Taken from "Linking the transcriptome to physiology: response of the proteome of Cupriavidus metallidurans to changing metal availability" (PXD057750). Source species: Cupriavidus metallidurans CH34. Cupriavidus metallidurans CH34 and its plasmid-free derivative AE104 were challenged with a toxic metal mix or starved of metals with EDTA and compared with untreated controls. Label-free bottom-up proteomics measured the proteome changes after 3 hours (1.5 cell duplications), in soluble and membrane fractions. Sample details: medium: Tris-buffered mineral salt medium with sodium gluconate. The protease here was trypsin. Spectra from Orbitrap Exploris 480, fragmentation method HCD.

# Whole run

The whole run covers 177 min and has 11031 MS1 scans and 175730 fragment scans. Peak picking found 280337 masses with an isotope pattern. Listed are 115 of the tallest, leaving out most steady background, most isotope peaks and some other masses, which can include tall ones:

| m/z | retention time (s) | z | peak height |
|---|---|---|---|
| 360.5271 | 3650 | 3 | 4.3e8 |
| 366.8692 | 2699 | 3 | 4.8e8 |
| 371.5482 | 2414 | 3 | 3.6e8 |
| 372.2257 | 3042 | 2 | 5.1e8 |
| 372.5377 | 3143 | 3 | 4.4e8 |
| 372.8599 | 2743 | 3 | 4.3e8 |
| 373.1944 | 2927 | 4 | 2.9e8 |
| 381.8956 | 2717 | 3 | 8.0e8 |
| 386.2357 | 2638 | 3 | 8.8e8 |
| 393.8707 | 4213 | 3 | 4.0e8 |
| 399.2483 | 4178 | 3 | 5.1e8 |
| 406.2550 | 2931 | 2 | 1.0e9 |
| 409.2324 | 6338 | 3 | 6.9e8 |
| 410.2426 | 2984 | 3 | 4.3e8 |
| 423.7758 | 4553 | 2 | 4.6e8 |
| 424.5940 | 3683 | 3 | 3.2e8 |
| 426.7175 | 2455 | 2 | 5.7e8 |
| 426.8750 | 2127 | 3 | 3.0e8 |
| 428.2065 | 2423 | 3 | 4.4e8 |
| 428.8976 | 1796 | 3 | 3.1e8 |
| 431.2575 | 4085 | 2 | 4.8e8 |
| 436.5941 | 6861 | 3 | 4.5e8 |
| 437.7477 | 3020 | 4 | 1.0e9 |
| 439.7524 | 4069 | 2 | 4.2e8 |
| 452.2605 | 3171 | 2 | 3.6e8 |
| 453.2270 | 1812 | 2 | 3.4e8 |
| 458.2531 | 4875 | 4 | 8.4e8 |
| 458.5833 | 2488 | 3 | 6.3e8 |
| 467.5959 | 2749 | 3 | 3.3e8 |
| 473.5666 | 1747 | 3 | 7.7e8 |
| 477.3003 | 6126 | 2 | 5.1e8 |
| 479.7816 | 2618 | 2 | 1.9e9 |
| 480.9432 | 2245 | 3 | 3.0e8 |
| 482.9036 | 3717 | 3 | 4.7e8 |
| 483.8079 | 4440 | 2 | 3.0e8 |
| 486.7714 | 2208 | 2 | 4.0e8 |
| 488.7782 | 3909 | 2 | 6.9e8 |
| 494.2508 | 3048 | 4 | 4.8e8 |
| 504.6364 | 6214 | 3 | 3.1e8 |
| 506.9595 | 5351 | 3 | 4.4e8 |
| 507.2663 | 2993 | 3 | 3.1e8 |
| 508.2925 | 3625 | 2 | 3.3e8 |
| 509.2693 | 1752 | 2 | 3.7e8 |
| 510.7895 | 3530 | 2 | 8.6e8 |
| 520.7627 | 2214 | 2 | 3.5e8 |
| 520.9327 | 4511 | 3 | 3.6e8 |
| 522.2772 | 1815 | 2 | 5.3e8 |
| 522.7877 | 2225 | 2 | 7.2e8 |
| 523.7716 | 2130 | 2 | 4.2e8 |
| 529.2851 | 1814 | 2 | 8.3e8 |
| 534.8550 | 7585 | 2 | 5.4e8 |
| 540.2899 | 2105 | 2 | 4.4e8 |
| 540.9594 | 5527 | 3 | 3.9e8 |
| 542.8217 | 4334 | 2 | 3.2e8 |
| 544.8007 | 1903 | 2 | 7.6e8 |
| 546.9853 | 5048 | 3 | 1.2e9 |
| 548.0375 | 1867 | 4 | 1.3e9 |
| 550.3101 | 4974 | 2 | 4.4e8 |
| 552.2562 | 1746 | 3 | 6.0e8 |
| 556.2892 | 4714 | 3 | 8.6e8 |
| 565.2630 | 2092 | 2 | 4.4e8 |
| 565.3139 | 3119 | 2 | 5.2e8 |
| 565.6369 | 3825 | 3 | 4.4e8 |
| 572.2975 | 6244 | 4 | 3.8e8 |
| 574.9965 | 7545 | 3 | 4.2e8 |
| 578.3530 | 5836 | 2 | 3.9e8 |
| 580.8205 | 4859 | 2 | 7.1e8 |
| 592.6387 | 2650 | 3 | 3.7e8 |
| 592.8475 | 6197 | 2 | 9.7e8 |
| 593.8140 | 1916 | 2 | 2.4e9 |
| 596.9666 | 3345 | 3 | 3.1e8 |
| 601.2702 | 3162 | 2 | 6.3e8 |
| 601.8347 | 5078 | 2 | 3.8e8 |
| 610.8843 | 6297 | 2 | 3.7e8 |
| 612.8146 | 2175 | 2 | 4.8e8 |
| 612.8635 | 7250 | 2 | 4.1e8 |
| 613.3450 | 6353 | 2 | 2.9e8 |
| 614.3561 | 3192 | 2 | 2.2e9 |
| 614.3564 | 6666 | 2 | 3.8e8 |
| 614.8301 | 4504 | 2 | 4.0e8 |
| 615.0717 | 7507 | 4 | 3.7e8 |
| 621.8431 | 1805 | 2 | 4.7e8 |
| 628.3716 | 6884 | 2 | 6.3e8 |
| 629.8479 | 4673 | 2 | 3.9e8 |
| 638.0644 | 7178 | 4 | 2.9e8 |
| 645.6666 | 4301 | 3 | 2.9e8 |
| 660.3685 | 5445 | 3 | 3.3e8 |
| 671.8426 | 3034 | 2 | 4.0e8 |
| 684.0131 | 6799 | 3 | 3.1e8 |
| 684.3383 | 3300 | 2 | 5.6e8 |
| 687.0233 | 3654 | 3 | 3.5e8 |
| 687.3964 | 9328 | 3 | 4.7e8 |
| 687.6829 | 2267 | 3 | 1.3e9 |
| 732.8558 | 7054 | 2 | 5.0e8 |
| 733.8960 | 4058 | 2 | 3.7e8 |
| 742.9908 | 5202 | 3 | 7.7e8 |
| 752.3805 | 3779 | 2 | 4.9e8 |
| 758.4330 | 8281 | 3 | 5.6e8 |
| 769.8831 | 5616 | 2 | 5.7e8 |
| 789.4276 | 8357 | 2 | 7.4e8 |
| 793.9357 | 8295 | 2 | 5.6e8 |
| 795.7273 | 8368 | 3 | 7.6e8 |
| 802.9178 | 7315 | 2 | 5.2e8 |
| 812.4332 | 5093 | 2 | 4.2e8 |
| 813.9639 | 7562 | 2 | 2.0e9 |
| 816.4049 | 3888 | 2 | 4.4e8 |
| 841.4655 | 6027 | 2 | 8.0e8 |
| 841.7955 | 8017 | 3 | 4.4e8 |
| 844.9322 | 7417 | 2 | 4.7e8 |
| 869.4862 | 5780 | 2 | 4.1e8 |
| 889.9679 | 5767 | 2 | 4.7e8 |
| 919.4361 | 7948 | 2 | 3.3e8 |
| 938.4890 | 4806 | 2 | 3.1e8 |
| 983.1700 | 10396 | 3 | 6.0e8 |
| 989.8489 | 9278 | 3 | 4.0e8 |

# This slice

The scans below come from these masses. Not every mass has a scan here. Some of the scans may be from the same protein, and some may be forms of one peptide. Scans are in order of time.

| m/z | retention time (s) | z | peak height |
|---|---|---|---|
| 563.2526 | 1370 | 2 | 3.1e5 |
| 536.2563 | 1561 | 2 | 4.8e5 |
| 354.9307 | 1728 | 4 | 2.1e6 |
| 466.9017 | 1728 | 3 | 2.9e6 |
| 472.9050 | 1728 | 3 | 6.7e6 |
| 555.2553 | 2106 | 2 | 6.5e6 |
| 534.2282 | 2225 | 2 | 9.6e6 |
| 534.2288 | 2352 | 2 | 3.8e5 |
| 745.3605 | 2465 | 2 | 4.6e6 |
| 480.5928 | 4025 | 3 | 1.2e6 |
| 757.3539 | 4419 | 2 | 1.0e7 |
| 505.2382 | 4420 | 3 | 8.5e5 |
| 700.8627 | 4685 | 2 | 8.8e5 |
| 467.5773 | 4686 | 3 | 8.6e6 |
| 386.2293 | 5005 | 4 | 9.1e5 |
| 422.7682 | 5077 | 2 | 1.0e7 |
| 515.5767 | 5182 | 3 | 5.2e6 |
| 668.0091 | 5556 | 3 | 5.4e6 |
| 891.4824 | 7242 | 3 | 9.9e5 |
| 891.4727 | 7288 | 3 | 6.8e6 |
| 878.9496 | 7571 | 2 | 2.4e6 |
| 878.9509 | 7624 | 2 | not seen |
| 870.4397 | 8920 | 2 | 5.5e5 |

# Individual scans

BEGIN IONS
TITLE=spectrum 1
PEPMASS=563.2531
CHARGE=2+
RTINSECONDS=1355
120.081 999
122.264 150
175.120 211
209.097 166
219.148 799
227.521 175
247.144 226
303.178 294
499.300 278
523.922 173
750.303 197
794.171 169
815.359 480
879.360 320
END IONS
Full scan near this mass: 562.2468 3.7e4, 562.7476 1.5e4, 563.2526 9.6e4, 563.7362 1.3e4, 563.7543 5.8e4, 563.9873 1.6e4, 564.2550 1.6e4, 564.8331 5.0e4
Annotated peaks: 175.120 y1; 303.178 y3; 879.360 y8; 247.144 b2; 815.359 y8-64; 219.148 a2; 120.081 imm. F
Best candidate: FVEANM[Oxidation]DGAR
Posterior probability: 90%
Alternative assignments: nothing close
Source protein: Beta-lactamase (ampC, Q1LMH1)

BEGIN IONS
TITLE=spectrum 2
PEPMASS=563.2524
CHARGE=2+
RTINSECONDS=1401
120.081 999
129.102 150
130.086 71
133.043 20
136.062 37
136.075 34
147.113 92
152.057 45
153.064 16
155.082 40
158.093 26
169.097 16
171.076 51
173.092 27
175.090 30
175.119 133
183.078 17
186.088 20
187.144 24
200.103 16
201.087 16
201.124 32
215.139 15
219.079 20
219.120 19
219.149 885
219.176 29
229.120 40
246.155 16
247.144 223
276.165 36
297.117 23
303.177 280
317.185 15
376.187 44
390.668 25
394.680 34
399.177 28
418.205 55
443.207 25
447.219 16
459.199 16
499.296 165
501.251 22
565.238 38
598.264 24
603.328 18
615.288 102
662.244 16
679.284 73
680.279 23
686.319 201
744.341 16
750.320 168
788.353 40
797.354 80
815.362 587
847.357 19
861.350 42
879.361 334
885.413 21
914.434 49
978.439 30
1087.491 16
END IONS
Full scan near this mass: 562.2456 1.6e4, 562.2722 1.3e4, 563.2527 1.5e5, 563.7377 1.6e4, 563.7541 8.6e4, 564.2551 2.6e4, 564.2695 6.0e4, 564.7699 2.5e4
The same precursor as scan 1. Shared peaks include scan 1's b2, y1, y3 and y8.
Annotated peaks: 175.119 y1; 246.155 y2; 303.177 y3; 418.205 y4; 565.238 y5; 679.284 y6; 750.320 y7; 879.361 y8; 978.439 y9; 247.144 b2; 376.187 b3; 447.219 b4; 158.093 y1-17; 615.288 y6-64; 686.319 y7-64; 815.362 y8-64; 861.350 y8-18; 914.434 y9-64; 219.149 a2; 173.092 internal EA-28; 183.078 internal EA-18; 186.088 internal AN; 201.087 internal EA; 201.124 internal VE-28; 229.120 internal VE; 120.081 imm. F
Best candidate: FVEANM[Oxidation]DGAR
Posterior probability: 99%
Alternative assignments: nothing close
Source protein: Beta-lactamase (ampC, Q1LMH1)

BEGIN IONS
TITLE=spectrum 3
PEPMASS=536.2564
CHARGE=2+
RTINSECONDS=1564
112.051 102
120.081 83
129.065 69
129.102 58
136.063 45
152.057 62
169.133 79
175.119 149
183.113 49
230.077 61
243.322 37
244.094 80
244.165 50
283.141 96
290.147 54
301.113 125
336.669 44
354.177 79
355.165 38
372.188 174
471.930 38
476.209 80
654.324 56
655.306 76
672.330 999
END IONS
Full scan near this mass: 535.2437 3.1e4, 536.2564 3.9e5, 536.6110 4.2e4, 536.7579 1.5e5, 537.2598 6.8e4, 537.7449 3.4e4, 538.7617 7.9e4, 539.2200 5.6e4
Annotated peaks: 175.119 y1; 290.147 y2; 476.209 y4; 672.330 y6; 336.669 y6^2+; 129.065 b2; 244.094 b3; 301.113 b4; 654.324 y6-18; 655.306 y6-17; 230.077 internal GDG
Best candidate: AGDGVPVGEDR
Posterior probability: 99%
Alternative assignments: nothing close
Source protein: Beta-lactamase (ampC, Q1LMH1)

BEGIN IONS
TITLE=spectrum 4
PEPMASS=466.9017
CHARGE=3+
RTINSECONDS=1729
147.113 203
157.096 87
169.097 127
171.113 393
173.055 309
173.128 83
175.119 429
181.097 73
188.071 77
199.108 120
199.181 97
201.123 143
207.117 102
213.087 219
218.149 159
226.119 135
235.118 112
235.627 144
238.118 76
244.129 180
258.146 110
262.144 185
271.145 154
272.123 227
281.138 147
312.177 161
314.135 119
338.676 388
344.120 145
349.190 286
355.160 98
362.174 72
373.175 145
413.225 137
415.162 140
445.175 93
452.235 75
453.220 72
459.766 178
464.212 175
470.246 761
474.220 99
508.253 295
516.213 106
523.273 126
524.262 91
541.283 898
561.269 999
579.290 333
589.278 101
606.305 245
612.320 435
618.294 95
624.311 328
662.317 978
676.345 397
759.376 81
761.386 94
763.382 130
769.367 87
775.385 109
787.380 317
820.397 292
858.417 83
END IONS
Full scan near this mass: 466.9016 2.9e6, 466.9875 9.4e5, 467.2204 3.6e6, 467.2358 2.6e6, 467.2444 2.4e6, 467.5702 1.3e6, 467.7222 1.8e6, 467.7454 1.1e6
Annotated peaks: 175.119 y1; 312.177 y2; 413.225 y3; 207.117 y3^2+; 470.246 y4; 235.627 y4^2+; 612.320 y6; 775.385 y7; 541.283 b4; 271.145 b4^2+; 624.311 b5; 787.380 b6; 858.417 b7; 452.235 y4-18; 453.220 y4-17; 524.262 y5-17; 262.144 y5-18^2+; 523.273 b4-18; 606.305 b5-18; 769.367 b6-18
Best candidate: EWKPT[Dehydrated]YAAGTHR
Posterior probability: 75%
Alternative assignments: E[Dehydrated]WKPTYAAGTHR (10%)
Source protein: Beta-lactamase (ampC, Q1LMH1)

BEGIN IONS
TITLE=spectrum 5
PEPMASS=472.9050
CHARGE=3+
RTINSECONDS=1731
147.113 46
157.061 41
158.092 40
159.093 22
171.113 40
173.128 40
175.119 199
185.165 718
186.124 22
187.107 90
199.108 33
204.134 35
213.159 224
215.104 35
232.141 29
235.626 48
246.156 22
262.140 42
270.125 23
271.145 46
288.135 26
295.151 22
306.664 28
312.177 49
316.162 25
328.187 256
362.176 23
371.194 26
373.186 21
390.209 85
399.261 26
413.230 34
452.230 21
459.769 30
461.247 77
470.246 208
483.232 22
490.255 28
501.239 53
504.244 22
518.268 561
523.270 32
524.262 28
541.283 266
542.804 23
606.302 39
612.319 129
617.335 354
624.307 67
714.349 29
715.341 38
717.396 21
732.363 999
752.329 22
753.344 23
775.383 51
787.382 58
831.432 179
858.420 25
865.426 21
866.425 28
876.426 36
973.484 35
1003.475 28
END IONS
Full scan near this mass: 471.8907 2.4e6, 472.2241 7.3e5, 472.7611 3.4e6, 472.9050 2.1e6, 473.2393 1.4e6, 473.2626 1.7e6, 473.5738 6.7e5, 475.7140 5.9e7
Annotated peaks: 175.119 y1; 312.177 y2; 413.230 y3; 470.246 y4; 235.626 y4^2+; 612.319 y6; 306.664 y6^2+; 775.383 y7; 973.484 y9; 541.283 b4; 271.145 b4^2+; 876.426 b7; 158.092 y1-17; 295.151 y2-17; 452.230 y4-18; 524.262 y5-17; 523.270 b4-18; 262.140 b4-18^2+; 624.307 b5-18; 787.382 b6-18; 858.420 b7-18; 288.135 a2; 504.244 internal PTYAA; 159.093 imm. W
Best candidate: EWKPTYAAGTHR
Posterior probability: 99%
Alternative assignments: nothing close
Source protein: Beta-lactamase (ampC, Q1LMH1)

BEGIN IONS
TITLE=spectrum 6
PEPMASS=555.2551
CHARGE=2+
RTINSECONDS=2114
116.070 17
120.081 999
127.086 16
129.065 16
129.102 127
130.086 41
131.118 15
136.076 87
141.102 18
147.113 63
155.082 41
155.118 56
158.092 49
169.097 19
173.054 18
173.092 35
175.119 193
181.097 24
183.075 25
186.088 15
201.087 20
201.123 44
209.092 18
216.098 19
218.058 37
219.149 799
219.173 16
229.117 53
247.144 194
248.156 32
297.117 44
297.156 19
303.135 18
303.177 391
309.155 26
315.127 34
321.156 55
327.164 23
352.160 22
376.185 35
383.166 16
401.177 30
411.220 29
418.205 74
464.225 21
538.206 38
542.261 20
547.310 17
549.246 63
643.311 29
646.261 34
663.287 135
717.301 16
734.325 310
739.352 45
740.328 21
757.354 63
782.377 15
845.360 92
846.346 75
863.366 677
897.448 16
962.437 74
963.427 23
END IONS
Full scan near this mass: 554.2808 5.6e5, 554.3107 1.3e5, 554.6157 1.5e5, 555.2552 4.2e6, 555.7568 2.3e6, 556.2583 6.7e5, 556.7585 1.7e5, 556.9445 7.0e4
Compared with scan 2, this peptide measures about 15.99 Da lighter. Shared peaks include that scan's b2, b3, y1, y3 and y4. Moved by the same mass: that scan's y5 to 549.246, y6 to 663.287, y7 to 734.325, y8 to 863.366, y9 to 962.437.
Annotated peaks: 175.119 y1; 303.177 y3; 418.205 y4; 549.246 y5; 663.287 y6; 734.325 y7; 863.366 y8; 962.437 y9; 247.144 b2; 376.185 b3; 158.092 y1-17; 401.177 y4-17; 646.261 y6-17; 717.301 y7-17; 845.360 y8-18; 846.346 b8-18; 219.149 a2; 129.065 internal GA; 173.054 internal DG; 173.092 internal EA-28; 183.075 internal EA-18; 186.088 internal AN; 201.087 internal EA; 201.123 internal VE-28; 229.117 internal VE; 297.117 internal EAN-18; 315.127 internal EAN; 120.081 imm. F
Best candidate: FVEANMDGAR
Posterior probability: 99%
Alternative assignments: nothing close
Source protein: Beta-lactamase (ampC, Q1LMH1)

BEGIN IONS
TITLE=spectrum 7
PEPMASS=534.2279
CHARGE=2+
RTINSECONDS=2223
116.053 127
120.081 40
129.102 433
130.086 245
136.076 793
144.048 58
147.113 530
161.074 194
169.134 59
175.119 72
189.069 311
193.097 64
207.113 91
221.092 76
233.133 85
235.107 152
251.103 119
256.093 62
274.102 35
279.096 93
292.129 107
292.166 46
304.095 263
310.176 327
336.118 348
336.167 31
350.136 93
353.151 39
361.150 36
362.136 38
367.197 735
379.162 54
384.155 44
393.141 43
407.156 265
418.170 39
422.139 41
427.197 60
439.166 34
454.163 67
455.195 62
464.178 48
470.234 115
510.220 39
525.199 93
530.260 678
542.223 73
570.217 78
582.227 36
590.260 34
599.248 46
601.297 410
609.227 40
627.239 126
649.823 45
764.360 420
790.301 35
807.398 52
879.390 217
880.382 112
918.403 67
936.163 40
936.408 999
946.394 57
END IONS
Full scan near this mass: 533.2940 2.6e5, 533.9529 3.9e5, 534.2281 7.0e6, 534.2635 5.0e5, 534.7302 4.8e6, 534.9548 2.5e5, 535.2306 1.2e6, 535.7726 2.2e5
Annotated peaks: 147.113 y1; 310.176 y2; 367.197 y3; 530.260 y4; 601.297 y5; 764.360 y6; 879.390 y7; 936.408 y8; 189.069 b2; 304.095 b3; 129.102 y1-18; 130.086 y1-17; 292.166 y2-18; 918.403 y8-18; 161.074 a2; 193.097 internal YG-28; 207.113 internal YA-28; 221.092 internal YG; 235.107 internal YA; 251.103 internal DY-28; 279.096 internal DY; 292.129 internal AYG; 336.118 internal GDY; 350.136 internal DYA; 384.155 internal YGY; 407.156 internal GDYA; 455.195 internal YAYG; 136.076 imm. Y
Best candidate: MGDYAYGYK
Posterior probability: 99%
Alternative assignments: nothing close
Source protein: Beta-lactamase (ampC, Q1LMH1)

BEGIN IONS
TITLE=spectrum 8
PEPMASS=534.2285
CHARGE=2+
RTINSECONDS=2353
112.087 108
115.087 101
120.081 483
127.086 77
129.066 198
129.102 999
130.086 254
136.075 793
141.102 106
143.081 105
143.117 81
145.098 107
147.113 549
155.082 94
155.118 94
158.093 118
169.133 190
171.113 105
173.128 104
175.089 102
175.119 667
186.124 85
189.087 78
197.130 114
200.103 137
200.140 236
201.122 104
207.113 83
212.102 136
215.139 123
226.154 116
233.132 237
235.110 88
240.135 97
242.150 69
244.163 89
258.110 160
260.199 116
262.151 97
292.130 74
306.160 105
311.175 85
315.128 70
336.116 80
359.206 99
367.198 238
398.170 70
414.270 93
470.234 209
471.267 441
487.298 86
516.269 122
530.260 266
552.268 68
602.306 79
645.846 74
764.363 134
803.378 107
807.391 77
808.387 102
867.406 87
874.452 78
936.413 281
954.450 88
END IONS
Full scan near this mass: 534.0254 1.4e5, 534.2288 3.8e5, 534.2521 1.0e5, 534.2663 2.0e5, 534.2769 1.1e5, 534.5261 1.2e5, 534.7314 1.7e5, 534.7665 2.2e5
Same precursor as scan 7, but 2 min later. The peaks in common include scan 7's y1, y3, y4, y6 and y8.
Annotated peaks: 147.113 y1; 367.198 y3; 530.260 y4; 764.363 y6; 936.413 y8; 129.102 y1-18; 130.086 y1-17; 292.130 internal AYG; 398.170 internal YAY; 136.075 imm. Y
Best candidate: MGDYAYGYK
Posterior probability: 99%
Alternative assignments: nothing close
Source protein: Beta-lactamase (ampC, Q1LMH1)

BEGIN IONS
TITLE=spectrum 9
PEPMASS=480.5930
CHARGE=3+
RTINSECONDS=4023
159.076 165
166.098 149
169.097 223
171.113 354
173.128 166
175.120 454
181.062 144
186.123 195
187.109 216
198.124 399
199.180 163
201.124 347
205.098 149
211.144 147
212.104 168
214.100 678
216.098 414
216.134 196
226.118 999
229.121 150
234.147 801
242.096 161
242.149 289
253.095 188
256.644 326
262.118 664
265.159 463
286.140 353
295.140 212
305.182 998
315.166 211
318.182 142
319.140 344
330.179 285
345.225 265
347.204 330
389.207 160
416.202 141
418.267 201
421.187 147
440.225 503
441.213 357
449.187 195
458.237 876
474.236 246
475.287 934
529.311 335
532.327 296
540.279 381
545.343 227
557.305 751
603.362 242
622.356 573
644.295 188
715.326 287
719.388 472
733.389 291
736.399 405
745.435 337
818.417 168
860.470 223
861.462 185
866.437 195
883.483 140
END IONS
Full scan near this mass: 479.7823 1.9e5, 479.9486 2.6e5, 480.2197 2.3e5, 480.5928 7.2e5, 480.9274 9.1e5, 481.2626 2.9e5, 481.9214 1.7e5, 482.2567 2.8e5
Annotated peaks: 234.147 y2; 305.182 y3; 418.267 y4; 475.287 y5; 622.356 y6; 736.399 y7; 330.179 b3; 458.237 b4; 557.305 b5; 818.417 b7; 216.134 y2-18; 201.124 y4-17^2+; 866.437 y8-17; 226.118 b2-17; 440.225 b4-18; 441.213 b4-17; 540.279 b5-17; 474.236 b8-18^2+; 529.311 a5; 159.076 internal AS; 171.113 internal GL; 205.098 internal FG; 216.098 internal SQ; 242.149 internal GLA; 262.118 internal FN; 315.166 internal SQV; 318.182 internal FGL; 319.140 internal NFG
Best candidate: [Carbamidomethyl]-GKSQVFNFGLASK
Posterior probability: 65%
Alternative assignments: GK[Carbamidomethyl]SQVFNFGLASK (10%)
Source protein: Beta-lactamase (ampC, Q1LMH1), if the peptide is right

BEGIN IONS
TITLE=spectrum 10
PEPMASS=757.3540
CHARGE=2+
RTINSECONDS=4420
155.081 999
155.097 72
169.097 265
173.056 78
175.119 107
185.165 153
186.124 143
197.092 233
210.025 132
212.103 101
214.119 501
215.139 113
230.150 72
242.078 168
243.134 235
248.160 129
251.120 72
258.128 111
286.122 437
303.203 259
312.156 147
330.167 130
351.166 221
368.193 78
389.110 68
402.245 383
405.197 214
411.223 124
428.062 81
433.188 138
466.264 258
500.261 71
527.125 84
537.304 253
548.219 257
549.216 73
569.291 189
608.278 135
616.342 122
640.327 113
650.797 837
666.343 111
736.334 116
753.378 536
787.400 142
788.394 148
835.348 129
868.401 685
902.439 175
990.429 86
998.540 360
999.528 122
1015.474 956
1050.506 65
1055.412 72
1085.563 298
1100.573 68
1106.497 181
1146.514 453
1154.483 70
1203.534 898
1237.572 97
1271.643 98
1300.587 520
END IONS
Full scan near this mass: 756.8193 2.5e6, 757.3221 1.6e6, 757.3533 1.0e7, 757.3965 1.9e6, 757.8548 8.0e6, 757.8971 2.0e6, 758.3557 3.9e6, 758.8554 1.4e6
Annotated peaks: 303.203 y3; 466.264 y4; 537.304 y5; 666.343 y6; 753.378 y7; 868.401 y8; 1015.474 y9; 1146.514 y10; 1203.534 y11; 1300.587 y12; 650.797 y12^2+; 214.119 b2; 368.193 b4; 197.092 b2-17; 351.166 b4-17; 186.124 a2; 155.081 internal PG; 212.103 internal NP; 286.122 internal PGM; 433.188 internal PGMF; 548.219 internal PGMFD
Best candidate: VNPGMFDSEAYGVK
Posterior probability: 99%
Alternative assignments: nothing close
Source protein: Beta-lactamase (ampC, Q1LMH1)
Likely interfering peptide: DGSM[Oxidation]GFDFAGTYTK, charge 2, m/z 756.82; its peaks: 173.056 b2; 248.160 y2; 411.223 y3; 569.291 y5; 640.327 y6; 787.400 y7

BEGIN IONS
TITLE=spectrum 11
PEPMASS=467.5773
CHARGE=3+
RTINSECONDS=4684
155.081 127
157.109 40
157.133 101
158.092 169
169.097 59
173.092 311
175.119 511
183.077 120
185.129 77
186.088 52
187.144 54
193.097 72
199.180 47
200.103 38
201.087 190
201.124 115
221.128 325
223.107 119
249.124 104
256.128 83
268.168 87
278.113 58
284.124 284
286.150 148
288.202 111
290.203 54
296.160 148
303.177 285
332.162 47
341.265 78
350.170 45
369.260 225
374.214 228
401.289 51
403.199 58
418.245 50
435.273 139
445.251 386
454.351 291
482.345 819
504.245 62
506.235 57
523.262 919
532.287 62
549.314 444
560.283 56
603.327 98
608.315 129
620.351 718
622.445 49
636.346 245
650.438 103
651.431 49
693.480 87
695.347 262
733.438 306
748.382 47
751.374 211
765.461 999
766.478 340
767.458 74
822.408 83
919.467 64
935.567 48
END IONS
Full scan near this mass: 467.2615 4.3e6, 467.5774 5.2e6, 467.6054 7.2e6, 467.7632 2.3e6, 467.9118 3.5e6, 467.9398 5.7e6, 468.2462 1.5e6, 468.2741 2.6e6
Annotated peaks: 175.119 y1; 303.177 y2; 374.214 y3; 445.251 y4; 608.315 y5; 695.347 y6; 249.124 b2; 350.170 b3; 157.109 y1-18; 158.092 y1-17; 286.150 y2-17; 332.162 b3-18; 403.199 b4-18; 504.245 b5-18; 221.128 a2
Best candidate: TFTATLASYAAQR
Posterior probability: 99%
Alternative assignments: nothing close
Source protein: Beta-lactamase (ampC, Q1LMH1)
Likely interfering peptide: RLVIPADLGYGAR, charge 3, m/z 467.61; its peaks: 369.260 b3; 482.345 b4; 523.262 y5; 636.346 y6; 650.438 b6; 751.374 y7; 765.461 b7; 822.408 y8; 919.467 y9; 935.567 b9

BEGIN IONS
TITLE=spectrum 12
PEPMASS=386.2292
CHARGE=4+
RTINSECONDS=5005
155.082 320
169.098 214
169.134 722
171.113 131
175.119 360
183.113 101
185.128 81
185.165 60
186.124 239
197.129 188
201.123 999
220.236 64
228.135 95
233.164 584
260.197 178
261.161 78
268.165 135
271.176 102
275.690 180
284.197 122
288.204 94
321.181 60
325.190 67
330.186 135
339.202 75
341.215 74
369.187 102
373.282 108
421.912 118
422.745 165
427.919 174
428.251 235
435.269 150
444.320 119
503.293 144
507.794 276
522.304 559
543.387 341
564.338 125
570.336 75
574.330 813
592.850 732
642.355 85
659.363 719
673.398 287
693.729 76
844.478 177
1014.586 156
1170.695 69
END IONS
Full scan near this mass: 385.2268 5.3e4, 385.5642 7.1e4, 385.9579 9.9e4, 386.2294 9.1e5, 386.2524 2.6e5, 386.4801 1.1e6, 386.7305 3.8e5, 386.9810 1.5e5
Annotated peaks: 175.119 y1; 288.204 y2; 435.269 y3; 522.304 y4; 659.363 y5; 330.186 y5^2+; 844.478 y6; 422.745 y6^2+; 1014.586 y8; 507.794 y8^2+; 564.338 y9^2+; 592.850 y10^2+; 427.919 y11^3+; 261.161 b2; 271.176 y2-17; 321.181 y5-18^2+; 233.164 a2; 155.082 internal PG; 171.113 internal GL; 228.135 internal GLG; 268.165 internal PGL; 284.197 internal LGL; 428.251 y11^3+ isotope
Best candidate: IFPGLGLK[Carbamidomethyl]HSFIR
Posterior probability: 90%
Alternative assignments: nothing close
Source protein: Beta-lactamase (ampC, Q1LMH1)

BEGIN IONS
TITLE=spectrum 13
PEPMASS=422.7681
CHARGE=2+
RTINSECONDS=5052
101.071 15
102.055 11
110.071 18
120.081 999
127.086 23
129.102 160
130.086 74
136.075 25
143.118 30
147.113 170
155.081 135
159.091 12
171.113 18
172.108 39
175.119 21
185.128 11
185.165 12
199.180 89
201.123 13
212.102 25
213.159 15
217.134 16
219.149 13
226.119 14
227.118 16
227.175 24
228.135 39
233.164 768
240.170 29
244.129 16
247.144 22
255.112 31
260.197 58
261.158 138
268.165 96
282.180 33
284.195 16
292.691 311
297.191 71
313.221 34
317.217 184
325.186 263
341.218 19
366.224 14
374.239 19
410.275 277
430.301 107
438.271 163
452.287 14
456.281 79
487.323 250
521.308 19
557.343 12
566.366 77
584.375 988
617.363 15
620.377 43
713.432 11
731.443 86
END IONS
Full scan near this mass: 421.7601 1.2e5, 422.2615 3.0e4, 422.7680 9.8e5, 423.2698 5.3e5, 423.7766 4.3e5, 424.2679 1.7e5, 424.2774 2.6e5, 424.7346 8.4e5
Relative to scan 12, this peptide measures about 697.37 Da lighter. The peaks in common include scan 12's b2. Shifted by that mass: scan 12's y6 to 147.113 (y1 here), y8 to 317.217 (y3 here).
Annotated peaks: 147.113 y1; 260.197 y2; 317.217 y3; 430.301 y4; 487.323 y5; 584.375 y6; 292.691 y6^2+; 731.443 y7; 366.224 y7^2+; 261.158 b2; 129.102 y1-18; 130.086 y1-17; 233.164 a2; 127.086 internal PG-28; 143.118 internal GL-28; 155.081 internal PG; 171.113 internal GL; 228.135 internal GLG; 268.165 internal PGL; 284.195 internal LGL; 325.186 internal PGLG; 341.218 internal GLGL; 438.271 internal PGLGL; 120.081 imm. F
Best candidate: IFPGLGLK
Posterior probability: 99%
Alternative assignments: nothing close
Source protein: Beta-lactamase (ampC, Q1LMH1)

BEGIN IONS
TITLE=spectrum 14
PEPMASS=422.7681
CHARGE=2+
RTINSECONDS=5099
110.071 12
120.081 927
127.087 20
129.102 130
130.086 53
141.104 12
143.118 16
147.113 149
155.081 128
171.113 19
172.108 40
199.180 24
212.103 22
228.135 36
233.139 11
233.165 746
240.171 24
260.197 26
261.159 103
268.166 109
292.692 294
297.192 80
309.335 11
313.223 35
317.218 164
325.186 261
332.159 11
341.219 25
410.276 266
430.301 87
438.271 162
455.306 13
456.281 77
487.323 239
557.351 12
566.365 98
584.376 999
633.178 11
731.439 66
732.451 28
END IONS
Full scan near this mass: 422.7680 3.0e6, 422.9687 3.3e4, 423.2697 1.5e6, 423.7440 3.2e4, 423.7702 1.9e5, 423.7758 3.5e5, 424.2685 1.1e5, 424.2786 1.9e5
The same precursor as scan 13. The peaks in common include that scan's y1, y2, y3, y4, y5, y6, y6^2+ and y7.
Annotated peaks: 147.113 y1; 260.197 y2; 317.218 y3; 430.301 y4; 487.323 y5; 584.376 y6; 292.692 y6^2+; 731.439 y7; 261.159 b2; 129.102 y1-18; 130.086 y1-17; 233.165 a2; 127.087 internal PG-28; 143.118 internal GL-28; 155.081 internal PG; 171.113 internal GL; 228.135 internal GLG; 268.166 internal PGL; 325.186 internal PGLG; 341.219 internal GLGL; 438.271 internal PGLGL; 120.081 imm. F
Best candidate: IFPGLGLK
Posterior probability: 99%
Alternative assignments: nothing close
Source protein: Beta-lactamase (ampC, Q1LMH1)

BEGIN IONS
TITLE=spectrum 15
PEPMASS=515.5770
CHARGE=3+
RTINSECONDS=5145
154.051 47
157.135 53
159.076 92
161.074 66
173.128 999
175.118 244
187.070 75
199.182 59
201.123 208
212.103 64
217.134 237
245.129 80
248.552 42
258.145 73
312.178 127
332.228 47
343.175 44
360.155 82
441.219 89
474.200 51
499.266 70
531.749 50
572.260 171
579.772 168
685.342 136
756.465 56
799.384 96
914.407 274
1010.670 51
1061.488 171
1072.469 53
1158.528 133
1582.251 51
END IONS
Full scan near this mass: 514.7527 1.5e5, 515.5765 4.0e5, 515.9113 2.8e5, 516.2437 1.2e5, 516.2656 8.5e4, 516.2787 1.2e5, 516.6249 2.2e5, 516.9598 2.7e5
Annotated peaks: 175.118 y1; 312.178 y2; 441.219 y3; 572.260 y4; 685.342 y5; 343.175 y5^2+; 799.384 y6; 914.407 y7; 1061.488 y8; 1158.528 y9; 579.772 y9^2+; 201.123 b2; 258.145 b3; 173.128 a2; 159.076 internal GE-28; 187.070 internal GE; 217.134 internal PF-28; 245.129 internal PF; 360.155 internal PFD; 474.200 internal PFDN
Best candidate: SLGEPFDNLMEHR
Posterior probability: 99%
Alternative assignments: nothing close
Source protein: Beta-lactamase (ampC, Q1LMH1)

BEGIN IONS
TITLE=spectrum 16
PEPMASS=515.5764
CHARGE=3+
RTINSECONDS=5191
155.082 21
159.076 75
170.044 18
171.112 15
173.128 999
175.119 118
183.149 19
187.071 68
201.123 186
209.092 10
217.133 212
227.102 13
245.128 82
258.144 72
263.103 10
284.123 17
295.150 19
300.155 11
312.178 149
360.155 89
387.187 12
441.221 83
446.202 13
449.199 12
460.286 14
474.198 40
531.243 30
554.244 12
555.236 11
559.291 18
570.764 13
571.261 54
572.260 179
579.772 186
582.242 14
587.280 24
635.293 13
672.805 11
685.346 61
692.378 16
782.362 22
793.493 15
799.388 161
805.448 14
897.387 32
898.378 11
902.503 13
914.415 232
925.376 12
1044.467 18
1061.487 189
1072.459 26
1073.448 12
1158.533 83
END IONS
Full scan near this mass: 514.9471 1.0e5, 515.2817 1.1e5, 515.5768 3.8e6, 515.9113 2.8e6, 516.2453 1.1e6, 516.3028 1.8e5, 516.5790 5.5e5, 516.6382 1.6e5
The same precursor as scan 15. The peaks in common include scan 15's y3, y4, y5, y6, y7, y8, y9 and y9^2+.
Annotated peaks: 175.119 y1; 312.178 y2; 441.221 y3; 572.260 y4; 685.346 y5; 799.388 y6; 914.415 y7; 1061.487 y8; 531.243 y8^2+; 1158.533 y9; 579.772 y9^2+; 672.805 y11^2+; 201.123 b2; 258.144 b3; 387.187 b4; 295.150 y2-17; 555.236 y4-17; 782.362 y6-17; 897.387 y7-17; 449.199 y7-17^2+; 570.764 y9-18^2+; 571.261 y9-17^2+; 635.293 y10-18^2+; 173.128 a2; 159.076 internal GE-28; 171.112 internal LG; 187.071 internal GE; 209.092 internal EP-18; 217.133 internal PF-28; 227.102 internal EP; 245.128 internal PF; 263.103 internal FD; 284.123 internal GEP; 300.155 internal LGE; 360.155 internal PFD; 474.198 internal PFDN; 587.280 internal PFDNL
Best candidate: SLGEPFDNLMEHR
Posterior probability: 99%
Alternative assignments: nothing close
Source protein: Beta-lactamase (ampC, Q1LMH1)

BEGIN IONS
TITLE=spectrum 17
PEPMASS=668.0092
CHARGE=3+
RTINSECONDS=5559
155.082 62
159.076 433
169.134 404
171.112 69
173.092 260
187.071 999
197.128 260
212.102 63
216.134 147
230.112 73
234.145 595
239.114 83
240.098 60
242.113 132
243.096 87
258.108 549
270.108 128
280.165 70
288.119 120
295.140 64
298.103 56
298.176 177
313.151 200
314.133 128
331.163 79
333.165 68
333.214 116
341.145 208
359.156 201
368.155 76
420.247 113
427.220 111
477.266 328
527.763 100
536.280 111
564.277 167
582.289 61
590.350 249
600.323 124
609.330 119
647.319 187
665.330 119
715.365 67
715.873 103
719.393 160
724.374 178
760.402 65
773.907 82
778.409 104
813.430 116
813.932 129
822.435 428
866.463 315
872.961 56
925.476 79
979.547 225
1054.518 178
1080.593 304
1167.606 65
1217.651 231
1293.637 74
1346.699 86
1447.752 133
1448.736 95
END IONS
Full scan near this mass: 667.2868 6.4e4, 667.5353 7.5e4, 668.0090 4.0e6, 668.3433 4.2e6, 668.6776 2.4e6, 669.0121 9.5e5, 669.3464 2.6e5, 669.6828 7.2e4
Annotated peaks: 234.145 y2; 333.214 y3; 420.247 y4; 477.266 y5; 590.350 y6; 719.393 y7; 866.463 y8; 979.547 y9; 1080.593 y10; 1217.651 y11; 609.330 y11^2+; 1346.699 y12; 1447.752 y13; 724.374 y13^2+; 773.907 y14^2+; 822.435 y15^2+; 872.961 y16^2+; 187.071 b2; 258.108 b3; 359.156 b4; 216.134 y2-18; 600.323 y11-18^2+; 715.365 y13-18^2+; 813.430 y15-18^2+; 240.098 b3-18; 341.145 b4-18; 159.076 a2; 230.112 a3; 331.163 a4; 155.082 internal AT-18; 169.134 internal PV-28; 171.112 internal IG; 173.092 internal AT; 197.128 internal PV; 239.114 internal HT; 270.108 internal DAT-18; 280.165 internal TPV-18; 288.119 internal DAT; 298.176 internal TPV; 368.155 internal TEH; 427.220 internal PVTE; 564.277 internal PVTEH; 715.873 y13-18^2+ isotope; 813.932 y15-18^2+ isotope
Best candidate: ADATPVTEHTLFEIGSVSK
Posterior probability: 99%
Alternative assignments: nothing close
Source protein: Beta-lactamase (ampC, Q1LMH1)

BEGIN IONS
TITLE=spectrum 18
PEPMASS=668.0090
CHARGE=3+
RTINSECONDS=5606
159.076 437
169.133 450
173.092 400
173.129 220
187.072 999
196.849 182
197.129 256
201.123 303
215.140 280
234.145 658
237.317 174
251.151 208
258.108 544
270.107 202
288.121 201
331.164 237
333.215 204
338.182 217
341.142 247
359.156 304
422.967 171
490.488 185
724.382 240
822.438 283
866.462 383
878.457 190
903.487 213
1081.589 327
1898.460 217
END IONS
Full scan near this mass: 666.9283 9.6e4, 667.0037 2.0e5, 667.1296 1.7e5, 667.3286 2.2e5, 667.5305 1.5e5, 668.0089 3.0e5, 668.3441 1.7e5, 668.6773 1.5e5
The same precursor as scan 17. Shared peaks include that scan's b2, b3, b4, y2, y3, y8, y13^2+ and y15^2+.
Annotated peaks: 234.145 y2; 333.215 y3; 866.462 y8; 724.382 y13^2+; 822.438 y15^2+; 187.072 b2; 258.108 b3; 359.156 b4; 341.142 b4-18; 159.076 a2; 331.164 a4; 169.133 internal PV-28; 173.092 internal AT; 173.129 internal VT-28; 197.129 internal PV; 201.123 internal VT; 215.140 internal TL; 270.107 internal DAT-18; 288.121 internal DAT
Best candidate: ADATPVTEHTLFEIGSVSK
Posterior probability: 90%
Alternative assignments: nothing close
Source protein: Beta-lactamase (ampC, Q1LMH1)

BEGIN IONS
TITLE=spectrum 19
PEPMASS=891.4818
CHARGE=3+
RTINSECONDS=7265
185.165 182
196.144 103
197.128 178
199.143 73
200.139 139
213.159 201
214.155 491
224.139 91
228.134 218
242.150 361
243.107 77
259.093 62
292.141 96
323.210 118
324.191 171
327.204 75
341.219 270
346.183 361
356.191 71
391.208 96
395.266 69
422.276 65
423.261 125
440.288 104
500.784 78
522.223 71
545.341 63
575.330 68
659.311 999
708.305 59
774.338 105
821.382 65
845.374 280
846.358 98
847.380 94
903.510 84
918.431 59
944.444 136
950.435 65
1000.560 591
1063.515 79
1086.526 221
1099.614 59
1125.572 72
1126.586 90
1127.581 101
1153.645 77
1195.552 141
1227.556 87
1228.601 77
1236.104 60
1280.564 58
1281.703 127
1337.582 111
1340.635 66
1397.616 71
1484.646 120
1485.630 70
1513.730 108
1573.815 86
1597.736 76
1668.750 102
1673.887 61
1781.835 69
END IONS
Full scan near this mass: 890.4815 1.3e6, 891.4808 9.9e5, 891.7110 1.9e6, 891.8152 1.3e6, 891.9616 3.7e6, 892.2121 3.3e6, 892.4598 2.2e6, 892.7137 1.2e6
Annotated peaks: 545.341 y5; 903.510 y9; 1000.560 y10; 500.784 y10^2+; 1099.614 y11; 213.159 b2; 1153.645 b11; 1281.703 b12; 1573.815 b14; 185.165 a2
Best candidate: LVADTVRPVMAQYEVPGMAVAVTVR
Posterior probability: 90%
Alternative assignments: nothing close
Source protein: Beta-lactamase (ampC, Q1LMH1)
Likely interfering peptide: QIVVLNIGANAGLEPGHVLALSSDGGHVADPTDGNR, charge 4, m/z 891.71; its peaks: 242.150 b2; 341.219 b3; 346.183 y3; 440.288 b4; 659.311 y6; 774.338 y7; 845.374 y8; 944.444 y9; 1195.552 y12; 1484.646 y15; 1668.750 y17; 1781.835 y18

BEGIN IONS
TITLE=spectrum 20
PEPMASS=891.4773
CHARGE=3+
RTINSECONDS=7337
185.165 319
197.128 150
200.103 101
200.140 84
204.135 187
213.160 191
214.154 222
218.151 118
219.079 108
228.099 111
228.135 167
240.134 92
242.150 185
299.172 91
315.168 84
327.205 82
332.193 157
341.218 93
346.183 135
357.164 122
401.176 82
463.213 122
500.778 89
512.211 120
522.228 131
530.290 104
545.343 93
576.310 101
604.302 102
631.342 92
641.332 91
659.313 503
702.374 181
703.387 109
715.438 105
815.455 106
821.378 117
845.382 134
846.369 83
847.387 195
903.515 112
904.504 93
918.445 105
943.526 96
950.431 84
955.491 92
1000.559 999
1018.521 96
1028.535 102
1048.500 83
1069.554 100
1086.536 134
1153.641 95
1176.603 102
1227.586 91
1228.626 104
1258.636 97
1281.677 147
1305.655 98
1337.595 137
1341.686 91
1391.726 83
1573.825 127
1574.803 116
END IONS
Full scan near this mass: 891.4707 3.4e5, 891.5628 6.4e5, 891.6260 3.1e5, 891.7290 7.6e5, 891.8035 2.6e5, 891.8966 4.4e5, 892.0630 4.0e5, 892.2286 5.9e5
Same precursor as scan 19. Recurring here: scan 19's b2, b11, b12, b14, y5, y9, y10 and y10^2+.
Annotated peaks: 545.343 y5; 715.438 y7; 903.515 y9; 1000.559 y10; 500.778 y10^2+; 1391.726 y13; 213.160 b2; 1153.641 b11; 1281.677 b12; 1573.825 b14; 1028.535 y19-18^2+; 185.165 a2; 242.150 internal AVA; 341.218 internal AVAV
Best candidate: LVADTVRPVMAQYEVPGMAVAVTVR
Posterior probability: 90%
Alternative assignments: nothing close
Source protein: Beta-lactamase (ampC, Q1LMH1)

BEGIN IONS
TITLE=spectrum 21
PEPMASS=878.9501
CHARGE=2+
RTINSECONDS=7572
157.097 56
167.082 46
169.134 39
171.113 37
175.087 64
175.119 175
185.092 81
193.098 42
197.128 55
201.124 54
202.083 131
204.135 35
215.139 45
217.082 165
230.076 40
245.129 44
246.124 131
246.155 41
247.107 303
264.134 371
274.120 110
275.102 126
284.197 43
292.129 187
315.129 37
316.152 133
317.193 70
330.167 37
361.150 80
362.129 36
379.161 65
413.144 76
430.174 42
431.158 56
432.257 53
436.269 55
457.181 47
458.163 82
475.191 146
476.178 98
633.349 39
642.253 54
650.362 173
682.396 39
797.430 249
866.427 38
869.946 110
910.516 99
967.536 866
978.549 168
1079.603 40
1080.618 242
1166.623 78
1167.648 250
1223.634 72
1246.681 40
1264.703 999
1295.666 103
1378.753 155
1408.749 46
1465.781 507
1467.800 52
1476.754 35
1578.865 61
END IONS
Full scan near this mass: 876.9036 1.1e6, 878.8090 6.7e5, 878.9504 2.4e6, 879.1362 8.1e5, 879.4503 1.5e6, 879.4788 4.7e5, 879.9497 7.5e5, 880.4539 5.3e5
Annotated peaks: 175.119 y1; 246.155 y2; 317.193 y3; 650.362 y6; 797.430 y7; 910.516 y8; 967.536 y9; 1080.618 y10; 1167.648 y11; 1264.703 y12; 1378.753 y13; 1465.781 y14; 292.129 b2; 379.161 b3; 274.120 b2-18; 275.102 b2-17; 361.150 b3-18; 475.191 b4-18; 476.178 b4-17; 264.134 a2; 869.946 parent-18^2+; 157.097 internal PS-28; 167.082 internal PS-18; 171.113 internal IG; 185.092 internal PS; 201.124 internal SI; 202.083 internal SN; 284.197 internal IGL
Best candidate: QYSNPSIGLFGYLAAR
Posterior probability: 90%
Alternative assignments: nothing close
Source protein: Beta-lactamase (ampC, Q1LMH1)
Likely interfering peptide: TDVVTLDAQLLGIESTPAQHIASVR, charge 3, m/z 878.81; its peaks: 217.082 b2; 316.152 b3; 432.257 y4; 682.396 y6; 978.549 y9; 1166.623 y11; 1295.666 y12; 1408.749 y13; 1578.865 y15

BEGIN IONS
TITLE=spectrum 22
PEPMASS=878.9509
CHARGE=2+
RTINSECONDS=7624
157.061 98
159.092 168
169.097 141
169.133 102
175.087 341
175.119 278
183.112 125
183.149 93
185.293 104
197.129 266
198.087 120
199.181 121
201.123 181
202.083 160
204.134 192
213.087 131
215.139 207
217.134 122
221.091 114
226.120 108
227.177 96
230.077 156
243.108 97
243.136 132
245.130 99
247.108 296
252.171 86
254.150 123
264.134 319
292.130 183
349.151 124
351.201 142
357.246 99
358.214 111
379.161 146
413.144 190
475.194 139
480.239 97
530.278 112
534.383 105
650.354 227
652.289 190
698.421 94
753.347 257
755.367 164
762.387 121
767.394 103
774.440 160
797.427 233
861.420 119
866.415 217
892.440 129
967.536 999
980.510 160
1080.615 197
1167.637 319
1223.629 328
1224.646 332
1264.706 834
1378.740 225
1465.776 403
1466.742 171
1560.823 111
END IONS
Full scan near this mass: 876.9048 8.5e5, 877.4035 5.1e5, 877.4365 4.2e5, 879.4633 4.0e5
Same precursor as scan 21. Shared peaks include scan 21's y6, y7, y9, y10, y11, y12, y13 and y14.
Annotated peaks: 175.119 y1; 650.354 y6; 797.427 y7; 967.536 y9; 1080.615 y10; 1167.637 y11; 1264.706 y12; 1378.740 y13; 1465.776 y14; 292.130 b2; 379.161 b3; 475.194 b4-18; 264.134 a2
Best candidate: QYSNPSIGLFGYLAAR
Posterior probability: 98%
Alternative assignments: nothing close
Source protein: Beta-lactamase (ampC, Q1LMH1)

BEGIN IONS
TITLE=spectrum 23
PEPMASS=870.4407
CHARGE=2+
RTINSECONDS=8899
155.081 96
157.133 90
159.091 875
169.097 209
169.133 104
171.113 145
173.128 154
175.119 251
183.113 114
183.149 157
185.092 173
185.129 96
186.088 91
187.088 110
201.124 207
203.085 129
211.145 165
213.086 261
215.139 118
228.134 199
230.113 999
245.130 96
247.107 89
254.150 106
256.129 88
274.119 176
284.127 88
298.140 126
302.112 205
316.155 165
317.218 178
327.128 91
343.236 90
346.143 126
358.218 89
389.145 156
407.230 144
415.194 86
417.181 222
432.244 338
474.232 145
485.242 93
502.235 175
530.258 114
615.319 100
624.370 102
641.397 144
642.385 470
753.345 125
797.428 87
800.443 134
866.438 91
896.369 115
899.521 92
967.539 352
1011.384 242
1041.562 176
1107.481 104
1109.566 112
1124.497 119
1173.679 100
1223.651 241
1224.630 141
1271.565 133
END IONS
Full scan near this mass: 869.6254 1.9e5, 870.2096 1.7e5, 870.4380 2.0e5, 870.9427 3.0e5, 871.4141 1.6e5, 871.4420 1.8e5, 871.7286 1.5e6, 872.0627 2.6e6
Against scan 21, the neutral mass is about 17.02 Da lighter. Recurring here: that scan's y1, y7 and y9.
Annotated peaks: 175.119 y1; 797.428 y7; 967.539 y9; 247.107 a2
Best candidate: [Gln->pyro-Glu]-QYSNPSIGLFGYLAAR
Posterior probability: 60%
Alternative assignments: nothing close
Source protein: Beta-lactamase (ampC, Q1LMH1), if the peptide is right

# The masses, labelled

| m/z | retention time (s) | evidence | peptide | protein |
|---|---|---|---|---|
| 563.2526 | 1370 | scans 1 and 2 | FVEANM[Oxidation]DGAR | ampC |
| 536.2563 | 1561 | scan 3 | AGDGVPVGEDR | ampC |
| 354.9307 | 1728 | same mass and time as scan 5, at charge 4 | EWKPTYAAGTHR | ampC |
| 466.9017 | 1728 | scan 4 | EWKPT[Dehydrated]YAAGTHR (site uncertain) | ampC |
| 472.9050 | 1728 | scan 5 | EWKPTYAAGTHR | ampC |
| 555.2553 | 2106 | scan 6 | FVEANMDGAR | ampC |
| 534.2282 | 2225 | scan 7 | MGDYAYGYK | ampC |
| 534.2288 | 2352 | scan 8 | MGDYAYGYK | ampC |
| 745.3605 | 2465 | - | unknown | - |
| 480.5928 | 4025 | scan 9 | [Carbamidomethyl]-GKSQVFNFGLASK (uncertain) | ampC, if the peptide is right |
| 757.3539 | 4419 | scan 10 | VNPGMFDSEAYGVK | ampC |
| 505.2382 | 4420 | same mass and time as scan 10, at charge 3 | VNPGMFDSEAYGVK | ampC |
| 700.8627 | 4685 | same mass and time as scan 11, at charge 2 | TFTATLASYAAQR | ampC |
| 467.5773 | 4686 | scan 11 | TFTATLASYAAQR | ampC |
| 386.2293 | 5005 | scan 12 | IFPGLGLK[Carbamidomethyl]HSFIR | ampC |
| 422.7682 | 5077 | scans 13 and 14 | IFPGLGLK | ampC |
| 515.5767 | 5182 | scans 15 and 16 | SLGEPFDNLMEHR | ampC |
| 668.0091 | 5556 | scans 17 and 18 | ADATPVTEHTLFEIGSVSK | ampC |
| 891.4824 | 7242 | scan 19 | LVADTVRPVMAQYEVPGMAVAVTVR | ampC |
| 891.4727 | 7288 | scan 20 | LVADTVRPVMAQYEVPGMAVAVTVR | ampC |
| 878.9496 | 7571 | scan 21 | QYSNPSIGLFGYLAAR | ampC |
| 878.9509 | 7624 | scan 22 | QYSNPSIGLFGYLAAR | ampC |
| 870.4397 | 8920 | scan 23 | [Gln->pyro-Glu]-QYSNPSIGLFGYLAAR (uncertain) | ampC, if the peptide is right |

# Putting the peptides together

- Scans 1, 2, 3, 4, 5, 6, 7, 8, 10, 11, 12, 13, 14, 15, 16, 17, 18, 19, 20, 21 and 22: 12 peptides of Beta-lactamase (ampC, Q1LMH1). These scans cover residues 26-36, 40-64, 78-109, 166-219, 225-233, 240-253 and 262-271 of its 390 residues. Scans 9 and 23 may belong here too.